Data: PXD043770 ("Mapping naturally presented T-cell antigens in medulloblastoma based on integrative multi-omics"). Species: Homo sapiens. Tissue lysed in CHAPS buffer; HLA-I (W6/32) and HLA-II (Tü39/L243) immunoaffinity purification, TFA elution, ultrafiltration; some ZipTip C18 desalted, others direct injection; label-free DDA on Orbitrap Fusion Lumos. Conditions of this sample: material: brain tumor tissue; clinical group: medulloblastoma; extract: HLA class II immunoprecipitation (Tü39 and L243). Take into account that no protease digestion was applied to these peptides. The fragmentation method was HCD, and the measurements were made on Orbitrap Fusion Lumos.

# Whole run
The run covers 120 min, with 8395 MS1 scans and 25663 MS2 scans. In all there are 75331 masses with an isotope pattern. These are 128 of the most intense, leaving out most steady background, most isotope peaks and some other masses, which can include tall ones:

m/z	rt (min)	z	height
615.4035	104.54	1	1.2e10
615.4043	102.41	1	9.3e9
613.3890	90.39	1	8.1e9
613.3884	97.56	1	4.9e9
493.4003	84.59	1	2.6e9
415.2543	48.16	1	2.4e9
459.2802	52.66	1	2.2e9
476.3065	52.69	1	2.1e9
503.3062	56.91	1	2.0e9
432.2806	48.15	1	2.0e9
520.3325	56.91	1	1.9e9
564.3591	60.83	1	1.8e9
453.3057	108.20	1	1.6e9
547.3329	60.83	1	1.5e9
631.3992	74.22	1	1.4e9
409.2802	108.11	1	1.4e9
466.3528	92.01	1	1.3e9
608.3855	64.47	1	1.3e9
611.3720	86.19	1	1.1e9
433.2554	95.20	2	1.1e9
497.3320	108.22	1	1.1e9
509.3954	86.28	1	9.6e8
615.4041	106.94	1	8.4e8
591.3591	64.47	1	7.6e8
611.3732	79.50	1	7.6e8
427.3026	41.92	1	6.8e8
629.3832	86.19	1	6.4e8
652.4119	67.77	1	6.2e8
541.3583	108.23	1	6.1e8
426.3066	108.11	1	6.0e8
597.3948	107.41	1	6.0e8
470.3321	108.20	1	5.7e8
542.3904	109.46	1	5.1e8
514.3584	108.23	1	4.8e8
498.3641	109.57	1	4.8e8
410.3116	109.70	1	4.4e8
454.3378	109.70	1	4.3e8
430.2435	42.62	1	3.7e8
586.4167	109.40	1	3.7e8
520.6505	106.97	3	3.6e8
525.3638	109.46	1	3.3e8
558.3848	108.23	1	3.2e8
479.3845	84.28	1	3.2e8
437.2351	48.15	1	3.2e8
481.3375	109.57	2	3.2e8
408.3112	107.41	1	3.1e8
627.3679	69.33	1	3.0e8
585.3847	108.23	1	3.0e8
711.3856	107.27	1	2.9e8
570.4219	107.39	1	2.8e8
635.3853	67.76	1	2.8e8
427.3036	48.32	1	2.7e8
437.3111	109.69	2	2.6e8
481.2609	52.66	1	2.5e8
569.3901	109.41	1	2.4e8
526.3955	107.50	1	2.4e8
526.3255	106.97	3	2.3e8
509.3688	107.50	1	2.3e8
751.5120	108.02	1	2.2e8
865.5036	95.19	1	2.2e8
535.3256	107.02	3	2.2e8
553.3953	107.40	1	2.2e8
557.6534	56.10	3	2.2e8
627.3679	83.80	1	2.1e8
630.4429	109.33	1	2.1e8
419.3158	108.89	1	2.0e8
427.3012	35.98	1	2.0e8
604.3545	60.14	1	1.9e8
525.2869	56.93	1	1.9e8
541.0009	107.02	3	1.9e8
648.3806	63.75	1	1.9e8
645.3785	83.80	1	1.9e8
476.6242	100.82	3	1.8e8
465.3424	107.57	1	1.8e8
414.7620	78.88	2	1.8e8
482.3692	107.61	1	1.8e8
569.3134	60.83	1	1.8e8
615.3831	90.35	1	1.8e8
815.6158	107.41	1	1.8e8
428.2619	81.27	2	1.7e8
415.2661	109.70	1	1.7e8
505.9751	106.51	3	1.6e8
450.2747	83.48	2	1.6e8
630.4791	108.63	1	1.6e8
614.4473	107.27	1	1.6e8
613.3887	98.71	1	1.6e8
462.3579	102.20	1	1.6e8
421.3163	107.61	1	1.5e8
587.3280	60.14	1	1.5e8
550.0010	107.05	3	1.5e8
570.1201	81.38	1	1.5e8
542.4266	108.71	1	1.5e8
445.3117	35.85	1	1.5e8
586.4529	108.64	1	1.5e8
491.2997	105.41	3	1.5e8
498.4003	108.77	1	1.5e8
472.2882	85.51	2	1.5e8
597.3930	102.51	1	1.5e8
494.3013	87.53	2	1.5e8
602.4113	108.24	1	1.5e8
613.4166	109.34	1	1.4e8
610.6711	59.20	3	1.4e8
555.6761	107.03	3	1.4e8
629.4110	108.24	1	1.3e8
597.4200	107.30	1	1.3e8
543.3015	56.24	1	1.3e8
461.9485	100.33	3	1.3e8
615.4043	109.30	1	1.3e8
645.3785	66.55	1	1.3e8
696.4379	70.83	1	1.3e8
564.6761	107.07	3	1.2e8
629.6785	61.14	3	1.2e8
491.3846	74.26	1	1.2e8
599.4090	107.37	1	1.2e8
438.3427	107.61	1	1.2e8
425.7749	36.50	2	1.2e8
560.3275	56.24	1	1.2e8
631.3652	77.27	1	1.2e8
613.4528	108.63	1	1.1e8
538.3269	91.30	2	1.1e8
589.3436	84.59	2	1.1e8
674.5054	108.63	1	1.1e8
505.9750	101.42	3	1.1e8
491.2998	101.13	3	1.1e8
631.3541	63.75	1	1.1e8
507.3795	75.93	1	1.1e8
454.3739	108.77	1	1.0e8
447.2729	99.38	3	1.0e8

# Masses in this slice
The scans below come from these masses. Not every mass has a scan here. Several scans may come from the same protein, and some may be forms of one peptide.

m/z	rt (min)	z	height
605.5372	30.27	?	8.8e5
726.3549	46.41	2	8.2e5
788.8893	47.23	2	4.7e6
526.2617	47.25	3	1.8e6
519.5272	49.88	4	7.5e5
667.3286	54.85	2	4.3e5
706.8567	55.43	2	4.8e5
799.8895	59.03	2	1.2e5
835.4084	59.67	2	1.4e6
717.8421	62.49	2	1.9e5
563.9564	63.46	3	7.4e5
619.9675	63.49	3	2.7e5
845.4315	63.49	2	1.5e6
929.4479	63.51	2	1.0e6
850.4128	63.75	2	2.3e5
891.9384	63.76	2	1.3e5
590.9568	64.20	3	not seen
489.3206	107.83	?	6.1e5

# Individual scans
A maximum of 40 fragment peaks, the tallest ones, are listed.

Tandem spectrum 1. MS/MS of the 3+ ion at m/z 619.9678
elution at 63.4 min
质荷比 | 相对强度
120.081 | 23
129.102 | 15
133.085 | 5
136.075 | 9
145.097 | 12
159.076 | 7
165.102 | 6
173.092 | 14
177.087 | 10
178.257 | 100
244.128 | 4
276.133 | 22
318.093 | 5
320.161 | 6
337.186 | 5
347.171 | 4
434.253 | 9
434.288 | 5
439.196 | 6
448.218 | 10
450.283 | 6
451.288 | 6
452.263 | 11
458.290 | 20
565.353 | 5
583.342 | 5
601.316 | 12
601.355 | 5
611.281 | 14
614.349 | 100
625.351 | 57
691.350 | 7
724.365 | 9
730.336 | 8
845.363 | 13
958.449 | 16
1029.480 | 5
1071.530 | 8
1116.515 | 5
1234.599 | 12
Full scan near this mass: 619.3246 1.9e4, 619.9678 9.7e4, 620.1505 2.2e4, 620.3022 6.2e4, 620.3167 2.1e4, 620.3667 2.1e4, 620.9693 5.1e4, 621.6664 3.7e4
First choice: TAFQYIIDNKGIDSDAS
Confidence: good, 90%
Other contenders: n/a
From: Cathepsin S (CTSS, P25774)
Peak annotations: 120.081 (immonium F), 136.075 (immonium Y), 145.097 (a2), 159.076 (y2-18), 173.092 (b2), 177.087 (y2), 318.093 (internal-DSD), 320.161 (b3), 347.171 (internal-AFQ), 439.196 (internal-FQY), 448.218 (b4), 611.281 (b5), 724.365 (b6), 1116.515 (y11-18), 1234.599 (b11-17)

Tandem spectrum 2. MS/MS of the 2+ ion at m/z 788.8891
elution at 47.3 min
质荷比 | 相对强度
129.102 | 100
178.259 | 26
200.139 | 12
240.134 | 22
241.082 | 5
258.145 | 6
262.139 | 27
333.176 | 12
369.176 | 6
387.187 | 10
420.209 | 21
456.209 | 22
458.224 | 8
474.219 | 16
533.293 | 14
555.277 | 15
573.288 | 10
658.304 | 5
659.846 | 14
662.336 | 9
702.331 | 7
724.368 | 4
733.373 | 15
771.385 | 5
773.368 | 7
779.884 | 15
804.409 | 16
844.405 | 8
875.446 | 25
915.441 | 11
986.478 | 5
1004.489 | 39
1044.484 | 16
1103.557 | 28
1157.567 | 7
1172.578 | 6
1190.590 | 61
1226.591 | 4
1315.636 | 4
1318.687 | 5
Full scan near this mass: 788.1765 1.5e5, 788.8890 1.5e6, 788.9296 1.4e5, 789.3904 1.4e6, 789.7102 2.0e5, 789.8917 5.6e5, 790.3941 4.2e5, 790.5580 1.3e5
First choice: (ac)-SEKSVEAAAELSAKD
Confidence: firm, 99%
Other contenders: n/a
From: Parathymosin (PTMS, P20962)
Peak annotations: 200.139 (internal-AK), 240.134 (internal-EK-18), 241.082 (b2-18), 258.145 (internal-EK), 262.139 (y2), 333.176 (y3), 369.176 (b3-18), 387.187 (b3), 420.209 (y4), 456.209 (b4-18), 458.224 (b9(2+)), 474.219 (b4), 533.293 (y5), 555.277 (b5-18), 573.288 (b5), 659.846 (y13(2+)), 662.336 (y6), 702.331 (b6), 724.368 (y14(2+)), 733.373 (y7), 773.368 (b7), 779.884 (precursor-18(2+)), 804.409 (y8), 844.405 (b8), 875.446 (y9), 915.441 (b9), 986.478 (y10-18), 1004.489 (y10), 1044.484 (b10), 1103.557 (y11), 1157.567 (b11), 1172.578 (y12-18), 1190.590 (y12), 1226.591 (b12-18), 1315.636 (b13), 1318.687 (y13)

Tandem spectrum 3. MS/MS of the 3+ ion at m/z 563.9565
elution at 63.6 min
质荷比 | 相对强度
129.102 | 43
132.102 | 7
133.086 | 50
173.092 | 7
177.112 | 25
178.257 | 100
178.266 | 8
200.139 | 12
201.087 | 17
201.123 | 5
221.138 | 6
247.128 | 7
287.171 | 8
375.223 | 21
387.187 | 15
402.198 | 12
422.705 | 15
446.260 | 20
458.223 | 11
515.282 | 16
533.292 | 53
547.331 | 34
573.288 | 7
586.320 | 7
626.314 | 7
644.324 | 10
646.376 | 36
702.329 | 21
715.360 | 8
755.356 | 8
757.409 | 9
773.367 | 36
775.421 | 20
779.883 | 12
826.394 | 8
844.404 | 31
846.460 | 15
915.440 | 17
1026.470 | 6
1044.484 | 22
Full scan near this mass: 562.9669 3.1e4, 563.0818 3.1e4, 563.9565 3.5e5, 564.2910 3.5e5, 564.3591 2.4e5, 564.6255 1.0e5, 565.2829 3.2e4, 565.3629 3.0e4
Relative to scan 2, the neutral mass is about 113.08 Da heavier. Shared peaks include that scan's b3, b5, b6, b7, b8, b9, b9(2+) and b10. Moved by the same mass: that scan's y2 to 375.223 (y3 here), y3 to 446.260 (y4 here), y4 to 533.292 (y5 here), y5 to 646.376 (y6 here), y6 to 775.421 (y7 here).
First choice: (ac)-SEKSVEAAAELSAKDL
Confidence: firm, 99%
Other contenders: n/a
From: Parathymosin (PTMS, P20962)
Peak annotations: 132.102 (y1), 173.092 (internal-EA-28), 200.139 (internal-AK), 201.087 (internal-EA), 201.123 (internal-LS), 247.128 (y2), 287.171 (internal-SAK), 375.223 (y3), 387.187 (b3), 402.198 (internal-SAKD), 422.705 (b8(2+)), 446.260 (y4), 458.223 (b9(2+)), 515.282 (y5-18), 533.292 (y5), 573.288 (b5), 646.376 (y6), 702.329 (b6), 755.356 (b7-18), 757.409 (y7-18), 773.367 (b7), 775.421 (y7), 779.883 (b15(2+)), 826.394 (b8-18), 844.404 (b8), 846.460 (y8), 915.440 (b9), 1026.470 (b10-18), 1044.484 (b10)

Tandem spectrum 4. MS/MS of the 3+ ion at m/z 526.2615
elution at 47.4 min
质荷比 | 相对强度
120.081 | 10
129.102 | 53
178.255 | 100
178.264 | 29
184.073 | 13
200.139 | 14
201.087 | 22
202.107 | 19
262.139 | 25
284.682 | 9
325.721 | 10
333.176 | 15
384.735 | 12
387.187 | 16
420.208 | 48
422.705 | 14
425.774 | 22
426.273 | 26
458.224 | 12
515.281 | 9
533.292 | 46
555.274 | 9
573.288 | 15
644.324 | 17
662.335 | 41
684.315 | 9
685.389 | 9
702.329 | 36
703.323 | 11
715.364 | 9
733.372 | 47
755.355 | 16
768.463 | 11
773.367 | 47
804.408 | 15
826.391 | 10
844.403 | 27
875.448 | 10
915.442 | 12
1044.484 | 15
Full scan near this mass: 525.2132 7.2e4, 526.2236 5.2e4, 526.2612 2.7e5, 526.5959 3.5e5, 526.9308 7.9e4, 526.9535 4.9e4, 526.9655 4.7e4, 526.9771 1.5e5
The same neutral mass as scan 2, in a different charge state and at about the same time. Shared peaks include scan 2's y2, y3, y4, y5, y6, y7, y8 and y9.
First choice: (ac)-SEKSVEAAAELSAKD
Confidence: firm, 99%
Other contenders: n/a
From: Parathymosin (PTMS, P20962)
Peak annotations: 200.139 (internal-AK), 201.087 (internal-EA), 262.139 (y2), 333.176 (y3), 387.187 (b3), 420.208 (y4), 422.705 (b8(2+)), 458.224 (b9(2+)), 515.281 (y5-18), 533.292 (y5), 555.274 (b5-18), 573.288 (b5), 644.324 (y6-18), 662.335 (y6), 684.315 (b6-18), 702.329 (b6), 715.364 (y7-18), 733.372 (y7), 755.355 (b7-18), 773.367 (b7), 804.408 (y8), 826.391 (b8-18), 844.403 (b8), 875.448 (y9), 915.442 (b9), 1044.484 (b10)

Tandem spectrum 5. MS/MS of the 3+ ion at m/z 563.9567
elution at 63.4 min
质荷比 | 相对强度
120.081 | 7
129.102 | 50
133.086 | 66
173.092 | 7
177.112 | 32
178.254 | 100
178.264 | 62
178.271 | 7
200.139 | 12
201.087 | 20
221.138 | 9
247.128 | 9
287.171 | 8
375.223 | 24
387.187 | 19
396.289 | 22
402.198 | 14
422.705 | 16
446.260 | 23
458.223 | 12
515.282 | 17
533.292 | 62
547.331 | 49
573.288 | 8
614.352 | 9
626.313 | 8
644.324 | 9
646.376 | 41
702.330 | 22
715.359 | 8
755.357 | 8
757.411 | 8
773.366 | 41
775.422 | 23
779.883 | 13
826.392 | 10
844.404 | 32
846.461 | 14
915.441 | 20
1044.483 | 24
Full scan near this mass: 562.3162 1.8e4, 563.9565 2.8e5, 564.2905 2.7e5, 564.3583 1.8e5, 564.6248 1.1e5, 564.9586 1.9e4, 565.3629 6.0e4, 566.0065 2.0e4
The same precursor as scan 3 and at about the same time. Shared peaks include that scan's b15(2+), y2, y3, y4, y5, y6, y7 and y8.
First choice: (ac)-SEKSVEAAAELSAKDL
Confidence: firm, 99%
Other contenders: n/a
From: Parathymosin (PTMS, P20962)
Peak annotations: 173.092 (internal-EA-28), 200.139 (internal-AK), 201.087 (internal-EA), 247.128 (y2), 287.171 (internal-SAK), 375.223 (y3), 387.187 (b3), 402.198 (internal-SAKD), 422.705 (b8(2+)), 446.260 (y4), 458.223 (b9(2+)), 515.282 (y5-18), 533.292 (y5), 573.288 (b5), 646.376 (y6), 702.330 (b6), 755.357 (b7-18), 757.411 (y7-18), 773.366 (b7), 775.422 (y7), 779.883 (b15(2+)), 826.392 (b8-18), 844.404 (b8), 846.461 (y8), 915.441 (b9), 1044.483 (b10)

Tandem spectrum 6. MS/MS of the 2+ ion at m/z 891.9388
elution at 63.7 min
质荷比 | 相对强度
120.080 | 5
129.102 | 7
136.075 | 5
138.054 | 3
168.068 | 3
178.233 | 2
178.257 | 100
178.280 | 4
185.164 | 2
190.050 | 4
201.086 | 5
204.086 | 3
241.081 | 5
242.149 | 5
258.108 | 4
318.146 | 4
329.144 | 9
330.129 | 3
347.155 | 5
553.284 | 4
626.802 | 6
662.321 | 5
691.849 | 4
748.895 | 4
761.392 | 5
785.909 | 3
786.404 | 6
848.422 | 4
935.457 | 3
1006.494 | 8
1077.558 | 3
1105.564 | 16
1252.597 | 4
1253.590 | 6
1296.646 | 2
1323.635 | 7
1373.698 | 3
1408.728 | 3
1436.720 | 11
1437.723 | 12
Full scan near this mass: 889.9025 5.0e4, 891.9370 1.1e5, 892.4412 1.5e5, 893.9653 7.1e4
First choice: TDLRFQSSAVM(ox)ALQEA
Confidence: firm, 99%
Other contenders: n/a
From: Histone H3.2 (H3C15, Q71DI3) (or a close relative)
Peak annotations: 120.080 (immonium F), 201.086 (y2-18), 318.146 (internal-AVM(ox)), 329.144 (y3-18), 330.129 (y3-17), 347.155 (y3), 553.284 (b10(2+)), 626.802 (b11(2+)), 662.321 (b12(2+)), 761.392 (b6), 848.422 (b7), 935.457 (b8), 1006.494 (b9), 1105.564 (b10), 1252.597 (b11), 1253.590 (b11 isotope), 1323.635 (b12), 1408.728 (a13), 1436.720 (b13), 1437.723 (b13 isotope)

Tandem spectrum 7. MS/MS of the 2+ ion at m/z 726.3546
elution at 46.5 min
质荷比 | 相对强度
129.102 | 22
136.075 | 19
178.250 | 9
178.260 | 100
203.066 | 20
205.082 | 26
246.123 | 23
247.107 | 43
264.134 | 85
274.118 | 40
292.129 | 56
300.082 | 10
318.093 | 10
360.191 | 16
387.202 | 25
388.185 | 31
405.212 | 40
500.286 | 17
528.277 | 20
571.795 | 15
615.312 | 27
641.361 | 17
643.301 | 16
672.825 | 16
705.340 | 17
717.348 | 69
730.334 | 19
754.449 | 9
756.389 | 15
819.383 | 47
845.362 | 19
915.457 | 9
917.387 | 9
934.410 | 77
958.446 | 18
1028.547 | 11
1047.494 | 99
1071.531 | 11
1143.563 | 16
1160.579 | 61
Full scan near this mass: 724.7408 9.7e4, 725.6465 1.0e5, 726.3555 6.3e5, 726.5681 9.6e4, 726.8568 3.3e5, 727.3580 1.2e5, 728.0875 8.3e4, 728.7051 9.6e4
First choice: QYIIDNKGIDSDA
Confidence: firm, 99%
Other contenders: n/a
From: Cathepsin S (CTSS, P25774)
Peak annotations: 136.075 (immonium Y), 203.066 (internal-DS), 205.082 (y2), 264.134 (a2), 274.118 (b2-18), 292.129 (b2), 300.082 (internal-DSD-18), 318.093 (internal-DSD), 387.202 (b3-18), 388.185 (b3-17), 405.212 (b3), 500.286 (b4-18), 571.795 (b10-18(2+)), 615.312 (b5-18), 672.825 (b12-18(2+)), 705.340 (y7), 717.348 (precursor-18(2+)), 730.334 (b6-17), 819.383 (y8), 915.457 (b8-17), 917.387 (y9-17), 934.410 (y9), 1028.547 (b9-17), 1047.494 (y10), 1143.563 (b10-17)

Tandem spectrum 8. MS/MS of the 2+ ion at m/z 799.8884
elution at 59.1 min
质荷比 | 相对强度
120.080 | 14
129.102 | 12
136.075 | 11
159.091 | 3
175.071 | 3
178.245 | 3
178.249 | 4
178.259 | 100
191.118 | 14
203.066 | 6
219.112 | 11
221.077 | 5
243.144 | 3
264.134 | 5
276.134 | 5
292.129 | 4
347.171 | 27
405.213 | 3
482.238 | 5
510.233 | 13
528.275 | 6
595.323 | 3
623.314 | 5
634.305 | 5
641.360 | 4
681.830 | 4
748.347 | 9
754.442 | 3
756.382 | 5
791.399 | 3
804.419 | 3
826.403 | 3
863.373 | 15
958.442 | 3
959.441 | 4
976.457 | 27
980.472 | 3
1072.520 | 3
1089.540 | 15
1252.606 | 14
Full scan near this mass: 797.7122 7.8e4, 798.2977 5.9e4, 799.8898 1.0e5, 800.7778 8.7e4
First choice: AFQYIIDNKGIDSD
Confidence: firm, 99%
Other contenders: n/a
From: Cathepsin S (CTSS, P25774)
Peak annotations: 120.080 (immonium F), 136.075 (immonium Y), 191.118 (a2), 203.066 (y2-18), 219.112 (b2), 221.077 (y2), 243.144 (internal-NK), 264.134 (internal-QY-28), 276.134 (internal-FQ), 292.129 (internal-QY), 347.171 (b3), 405.213 (internal-QYI), 482.238 (a4), 510.233 (b4), 595.323 (a5), 623.314 (b5), 634.305 (y6), 681.830 (y12-18(2+)), 748.347 (y7), 863.373 (y8), 958.442 (y9-18), 976.457 (y9), 1072.520 (y10-17), 1089.540 (y10), 1252.606 (y11)

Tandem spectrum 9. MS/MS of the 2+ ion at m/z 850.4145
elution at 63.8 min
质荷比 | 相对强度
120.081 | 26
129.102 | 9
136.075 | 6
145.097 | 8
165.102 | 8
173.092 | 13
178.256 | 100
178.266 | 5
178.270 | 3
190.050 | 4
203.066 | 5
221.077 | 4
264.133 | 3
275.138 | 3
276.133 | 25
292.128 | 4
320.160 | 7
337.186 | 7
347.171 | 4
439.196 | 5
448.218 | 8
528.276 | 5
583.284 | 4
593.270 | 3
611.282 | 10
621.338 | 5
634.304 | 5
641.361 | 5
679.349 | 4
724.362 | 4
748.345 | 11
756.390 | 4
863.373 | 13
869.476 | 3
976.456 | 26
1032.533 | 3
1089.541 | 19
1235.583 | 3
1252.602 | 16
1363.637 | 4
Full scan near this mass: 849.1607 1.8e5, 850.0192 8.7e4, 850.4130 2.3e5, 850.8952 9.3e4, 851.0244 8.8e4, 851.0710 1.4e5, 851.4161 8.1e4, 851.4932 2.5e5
Against scan 8, the neutral mass is about 101.05 Da heavier. The peaks in common include that scan's y2, y6, y7, y8, y9, y10 and y11. Shifted by that mass: that scan's b2 to 320.160 (b3 here), b3 to 448.218 (b4 here), b4 to 611.282 (b5 here), b5 to 724.362 (b6 here).
First choice: TAFQYIIDNKGIDSD
Confidence: firm, 99%
Other contenders: n/a
From: Cathepsin S (CTSS, P25774)
Peak annotations: 120.081 (immonium F), 136.075 (immonium Y), 145.097 (a2), 173.092 (b2), 203.066 (y2-18), 221.077 (y2), 264.133 (internal-QY-28), 276.133 (internal-FQ), 292.128 (internal-QY), 320.160 (b3), 347.171 (internal-AFQ), 439.196 (internal-FQY), 448.218 (b4), 583.284 (a5), 593.270 (b5-18), 611.282 (b5), 634.304 (y6), 724.362 (b6), 748.345 (y7), 863.373 (y8), 976.456 (y9), 1089.541 (y10), 1235.583 (y11-17), 1252.602 (y11), 1363.637 (y12-17)

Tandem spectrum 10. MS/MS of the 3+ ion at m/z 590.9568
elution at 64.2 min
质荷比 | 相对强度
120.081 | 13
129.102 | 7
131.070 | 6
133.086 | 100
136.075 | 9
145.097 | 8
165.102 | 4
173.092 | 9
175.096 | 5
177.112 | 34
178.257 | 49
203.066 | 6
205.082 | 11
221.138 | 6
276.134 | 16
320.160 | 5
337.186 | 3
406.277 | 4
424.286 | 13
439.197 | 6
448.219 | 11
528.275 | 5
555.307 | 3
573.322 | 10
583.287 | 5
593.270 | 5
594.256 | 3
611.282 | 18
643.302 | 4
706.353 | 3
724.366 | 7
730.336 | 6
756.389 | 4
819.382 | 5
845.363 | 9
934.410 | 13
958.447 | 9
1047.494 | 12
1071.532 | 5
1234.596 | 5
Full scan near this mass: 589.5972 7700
Compared with scan 9, the neutral mass is about 71.03 Da heavier. The peaks in common include that scan's b2, b3, b4, b5 and b6. Shifted by that mass: that scan's y7 to 819.382 (y8 here), y8 to 934.410 (y9 here), y9 to 1047.494 (y10 here).
First choice: TAFQYIIDNKGIDSDA
Confidence: firm, 99%
Other contenders: n/a
From: Cathepsin S (CTSS, P25774)
Peak annotations: 120.081 (immonium F), 136.075 (immonium Y), 145.097 (a2), 173.092 (b2), 205.082 (y2), 320.160 (b3), 439.197 (internal-FQY), 448.219 (b4), 583.287 (a5), 593.270 (b5-18), 594.256 (b5-17), 611.282 (b5), 706.353 (b6-18), 724.366 (b6), 819.382 (y8), 934.410 (y9), 1047.494 (y10)

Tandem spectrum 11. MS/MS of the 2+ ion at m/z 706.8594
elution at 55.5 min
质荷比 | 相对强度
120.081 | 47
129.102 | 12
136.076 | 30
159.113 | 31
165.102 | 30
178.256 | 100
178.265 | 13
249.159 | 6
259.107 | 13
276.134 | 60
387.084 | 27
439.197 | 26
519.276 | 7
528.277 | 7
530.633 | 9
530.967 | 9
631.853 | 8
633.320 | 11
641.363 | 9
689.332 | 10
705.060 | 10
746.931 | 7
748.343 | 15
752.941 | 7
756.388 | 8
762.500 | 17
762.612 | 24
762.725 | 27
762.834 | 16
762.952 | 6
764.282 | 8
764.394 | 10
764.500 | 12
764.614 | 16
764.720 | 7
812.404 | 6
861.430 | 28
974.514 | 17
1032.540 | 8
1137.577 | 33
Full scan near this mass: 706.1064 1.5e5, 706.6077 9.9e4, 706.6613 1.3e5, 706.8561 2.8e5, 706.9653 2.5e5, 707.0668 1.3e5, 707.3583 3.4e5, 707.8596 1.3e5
First choice: FQYIIDNKGIDS
Confidence: firm, 98%
Other contenders: n/a
From: Cathepsin S (CTSS, P25774)
Peak annotations: 120.081 (immonium F), 136.076 (immonium Y), 259.107 (b2-17), 276.134 (b2), 439.197 (b3), 519.276 (y5), 633.320 (y6), 748.343 (y7), 861.430 (y8), 974.514 (y9), 1137.577 (y10)

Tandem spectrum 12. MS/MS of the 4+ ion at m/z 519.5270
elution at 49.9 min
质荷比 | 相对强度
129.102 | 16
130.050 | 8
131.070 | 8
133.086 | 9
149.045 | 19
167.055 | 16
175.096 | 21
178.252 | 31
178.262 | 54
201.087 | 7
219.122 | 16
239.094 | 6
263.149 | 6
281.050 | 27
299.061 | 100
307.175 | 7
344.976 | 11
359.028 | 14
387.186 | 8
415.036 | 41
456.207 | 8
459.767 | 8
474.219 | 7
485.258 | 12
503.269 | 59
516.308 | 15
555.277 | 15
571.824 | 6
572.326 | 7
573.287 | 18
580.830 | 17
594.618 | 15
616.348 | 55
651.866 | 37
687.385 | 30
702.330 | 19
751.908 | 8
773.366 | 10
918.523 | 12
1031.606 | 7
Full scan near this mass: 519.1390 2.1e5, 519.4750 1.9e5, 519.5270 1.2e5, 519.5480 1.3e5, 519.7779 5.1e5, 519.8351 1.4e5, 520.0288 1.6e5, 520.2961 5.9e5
Against scan 5, this peptide measures about 385.23 Da heavier. The peaks in common include scan 5's b3, b5, b6 and b7. Moved by the same mass: scan 5's y5 to 918.523 (y8 here), y6 to 1031.606 (y9 here).
First choice: (ac)-SEKSVEAAAELSAKDLKEK
Confidence: firm, 99%
Other contenders: n/a
From: Parathymosin (PTMS, P20962)
Peak annotations: 129.102 (y1-18), 130.050 (b1), 387.186 (b3), 456.207 (b4-18), 459.767 (y8(2+)), 474.219 (b4), 516.308 (y9(2+)), 555.277 (b5-18), 571.824 (y10-18(2+)), 572.326 (y10-18(2+) isotope), 573.287 (b5), 580.830 (y10(2+)), 616.348 (y11(2+)), 651.866 (y12(2+)), 687.385 (y13(2+)), 702.330 (b6), 751.908 (y14(2+)), 773.366 (b7), 918.523 (y8), 1031.606 (y9)

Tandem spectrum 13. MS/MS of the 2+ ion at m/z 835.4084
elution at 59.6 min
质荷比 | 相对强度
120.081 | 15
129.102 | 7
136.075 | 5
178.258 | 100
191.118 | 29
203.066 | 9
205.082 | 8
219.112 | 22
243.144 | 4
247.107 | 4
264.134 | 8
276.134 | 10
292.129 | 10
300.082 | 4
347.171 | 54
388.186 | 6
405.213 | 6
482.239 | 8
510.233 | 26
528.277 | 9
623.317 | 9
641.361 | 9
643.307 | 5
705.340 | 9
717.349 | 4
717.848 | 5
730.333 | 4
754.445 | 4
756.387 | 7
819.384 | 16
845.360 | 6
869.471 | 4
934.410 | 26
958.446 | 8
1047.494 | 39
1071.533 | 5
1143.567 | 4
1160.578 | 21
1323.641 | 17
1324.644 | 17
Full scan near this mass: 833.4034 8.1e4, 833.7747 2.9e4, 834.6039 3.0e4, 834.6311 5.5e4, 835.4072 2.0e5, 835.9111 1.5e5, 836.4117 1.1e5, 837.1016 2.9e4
Compared with scan 8, this peptide measures about 71.04 Da heavier. The peaks in common include that scan's b2, b3, b4 and b5. Moved by the same mass: scan 8's y6 to 705.340 (y7 here), y7 to 819.384 (y8 here), y8 to 934.410 (y9 here), y9 to 1047.494 (y10 here), y10 to 1160.578 (y11 here).
First choice: AFQYIIDNKGIDSDA
Confidence: firm, 99%
Other contenders: n/a
From: Cathepsin S (CTSS, P25774)
Peak annotations: 120.081 (immonium F), 136.075 (immonium Y), 191.118 (a2), 203.066 (internal-DS), 205.082 (y2), 219.112 (b2), 243.144 (internal-NK), 264.134 (internal-QY-28), 276.134 (internal-FQ), 292.129 (internal-QY), 347.171 (b3), 405.213 (internal-QYI), 482.239 (a4), 510.233 (b4), 623.317 (b5), 705.340 (y7), 717.349 (y13-18(2+)), 717.848 (y13-18(2+) isotope), 819.384 (y8), 934.410 (y9), 1047.494 (y10), 1160.578 (y11), 1323.641 (y12), 1324.644 (y12 isotope)

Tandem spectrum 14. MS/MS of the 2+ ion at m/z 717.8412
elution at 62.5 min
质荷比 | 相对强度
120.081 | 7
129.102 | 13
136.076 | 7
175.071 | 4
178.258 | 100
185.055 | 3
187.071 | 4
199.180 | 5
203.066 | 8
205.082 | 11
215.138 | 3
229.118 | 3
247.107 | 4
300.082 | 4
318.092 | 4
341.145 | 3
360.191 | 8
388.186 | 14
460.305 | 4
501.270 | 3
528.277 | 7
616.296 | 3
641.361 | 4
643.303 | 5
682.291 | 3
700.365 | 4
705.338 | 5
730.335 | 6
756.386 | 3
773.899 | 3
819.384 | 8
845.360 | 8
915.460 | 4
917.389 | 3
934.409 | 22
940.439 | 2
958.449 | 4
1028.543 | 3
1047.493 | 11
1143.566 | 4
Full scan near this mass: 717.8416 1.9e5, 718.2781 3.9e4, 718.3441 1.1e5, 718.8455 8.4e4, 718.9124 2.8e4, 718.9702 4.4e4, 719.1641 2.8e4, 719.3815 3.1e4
Against scan 7, this peptide measures about 17.03 Da lighter. Shared peaks include scan 7's y2, y7, y8, y9 and y10. Shifted by that mass: scan 7's b3 to 388.186.
First choice: (pyro)-QYIIDNKGIDSDA
Confidence: firm, 99%
Other contenders: n/a
From: Cathepsin S (CTSS, P25774)
Peak annotations: 136.076 (immonium Y), 187.071 (y2-18), 205.082 (y2), 247.107 (a2), 300.082 (internal-DSD-18), 318.092 (internal-DSD), 360.191 (a3), 388.186 (b3), 501.270 (b4), 616.296 (b5), 705.338 (y7), 730.335 (b6), 819.384 (y8), 915.460 (b8), 917.389 (y9-17), 934.409 (y9), 1028.543 (b9), 1047.493 (y10), 1143.566 (b10)

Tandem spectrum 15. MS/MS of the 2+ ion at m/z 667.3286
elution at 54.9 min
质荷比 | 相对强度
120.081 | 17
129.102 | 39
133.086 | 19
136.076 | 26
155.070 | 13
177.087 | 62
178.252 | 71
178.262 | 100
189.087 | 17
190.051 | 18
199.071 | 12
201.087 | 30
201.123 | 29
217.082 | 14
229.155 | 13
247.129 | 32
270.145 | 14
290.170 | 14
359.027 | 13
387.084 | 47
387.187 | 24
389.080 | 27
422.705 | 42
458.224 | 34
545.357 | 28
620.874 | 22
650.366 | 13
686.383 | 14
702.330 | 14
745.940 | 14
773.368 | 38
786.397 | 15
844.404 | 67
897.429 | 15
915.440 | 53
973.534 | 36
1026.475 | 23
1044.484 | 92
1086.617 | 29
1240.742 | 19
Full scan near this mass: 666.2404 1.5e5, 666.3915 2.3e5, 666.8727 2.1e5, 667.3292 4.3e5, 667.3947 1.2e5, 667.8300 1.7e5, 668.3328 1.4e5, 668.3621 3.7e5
Relative to scan 4, this peptide measures about 243.12 Da lighter. Recurring here: scan 4's b3, b6, b7, b8, b8(2+), b9, b9(2+) and b10. Shifted by that mass: scan 4's y4 to 177.087 (y2 here), y5 to 290.170 (y3 here).
First choice: (ac)-SEKSVEAAAELSA
Confidence: good, 95%
Other contenders: n/a
From: Parathymosin (PTMS, P20962)
Peak annotations: 177.087 (y2), 290.170 (y3), 387.187 (b3), 422.705 (b8(2+)), 458.224 (b9(2+)), 702.330 (b6), 773.368 (b7), 844.404 (b8), 897.429 (b9-18), 915.440 (b9), 1026.475 (b10-18), 1044.484 (b10)

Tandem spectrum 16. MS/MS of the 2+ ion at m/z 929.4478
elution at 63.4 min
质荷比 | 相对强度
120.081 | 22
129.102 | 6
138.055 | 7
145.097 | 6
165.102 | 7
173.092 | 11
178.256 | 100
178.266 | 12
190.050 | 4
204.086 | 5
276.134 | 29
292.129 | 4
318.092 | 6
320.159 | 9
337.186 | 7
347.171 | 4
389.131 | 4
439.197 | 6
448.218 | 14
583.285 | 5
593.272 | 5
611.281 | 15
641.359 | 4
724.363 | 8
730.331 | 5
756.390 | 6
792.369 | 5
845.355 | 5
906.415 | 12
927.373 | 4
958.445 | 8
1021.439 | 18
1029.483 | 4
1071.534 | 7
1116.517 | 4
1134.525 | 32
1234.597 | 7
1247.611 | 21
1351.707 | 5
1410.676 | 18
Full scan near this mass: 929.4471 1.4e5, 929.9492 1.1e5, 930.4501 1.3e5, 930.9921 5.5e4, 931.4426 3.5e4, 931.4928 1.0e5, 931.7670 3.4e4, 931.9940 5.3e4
Same neutral mass as scan 1, in a different charge state and at about the same time. Recurring here: scan 1's b2, b3, b4, b5 and b6.
First choice: TAFQYIIDNKGIDSDAS
Confidence: firm, 99%
Other contenders: n/a
From: Cathepsin S (CTSS, P25774)
Peak annotations: 120.081 (immonium F), 145.097 (a2), 173.092 (b2), 276.134 (internal-FQ), 292.129 (internal-QY), 318.092 (internal-DSD), 320.159 (b3), 347.171 (internal-AFQ), 389.131 (internal-DSDA), 439.197 (internal-FQY), 448.218 (b4), 583.285 (a5), 593.272 (b5-18), 611.281 (b5), 724.363 (b6), 792.369 (y8), 906.415 (y9), 1021.439 (y10), 1116.517 (y11-18), 1134.525 (y11), 1234.597 (b11-17), 1247.611 (y12), 1410.676 (y13)

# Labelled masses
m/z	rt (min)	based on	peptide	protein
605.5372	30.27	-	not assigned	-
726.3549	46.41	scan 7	QYIIDNKGIDSDA	CTSS
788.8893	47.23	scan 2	(ac)-SEKSVEAAAELSAKD	PTMS
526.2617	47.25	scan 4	(ac)-SEKSVEAAAELSAKD	PTMS
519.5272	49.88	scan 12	(ac)-SEKSVEAAAELSAKDLKEK	PTMS
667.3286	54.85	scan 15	(ac)-SEKSVEAAAELSA	PTMS
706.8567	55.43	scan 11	FQYIIDNKGIDS	CTSS
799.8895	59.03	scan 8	AFQYIIDNKGIDSD	CTSS
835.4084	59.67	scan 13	AFQYIIDNKGIDSDA	CTSS
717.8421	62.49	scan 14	(pyro)-QYIIDNKGIDSDA	CTSS
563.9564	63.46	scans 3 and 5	(ac)-SEKSVEAAAELSAKDL	PTMS
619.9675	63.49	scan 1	TAFQYIIDNKGIDSDAS	CTSS
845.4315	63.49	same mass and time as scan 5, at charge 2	(ac)-SEKSVEAAAELSAKDL	PTMS
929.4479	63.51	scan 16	TAFQYIIDNKGIDSDAS	CTSS
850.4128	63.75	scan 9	TAFQYIIDNKGIDSD	CTSS
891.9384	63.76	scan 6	TDLRFQSSAVM(ox)ALQEA	H3C15 (or a close relative)
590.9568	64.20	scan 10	TAFQYIIDNKGIDSDA	CTSS
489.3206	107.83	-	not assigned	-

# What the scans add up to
- Scans 1, 7, 8, 9, 10, 11, 13, 14 and 16: 7 peptides of Cathepsin S (CTSS, P25774). These scans cover residues 187-203 of its 331 residues.
- Scans 2, 3, 4, 5, 12 and 15: 4 peptides of Parathymosin (PTMS, P20962). These scans cover residues 2-20 of its 102 residues.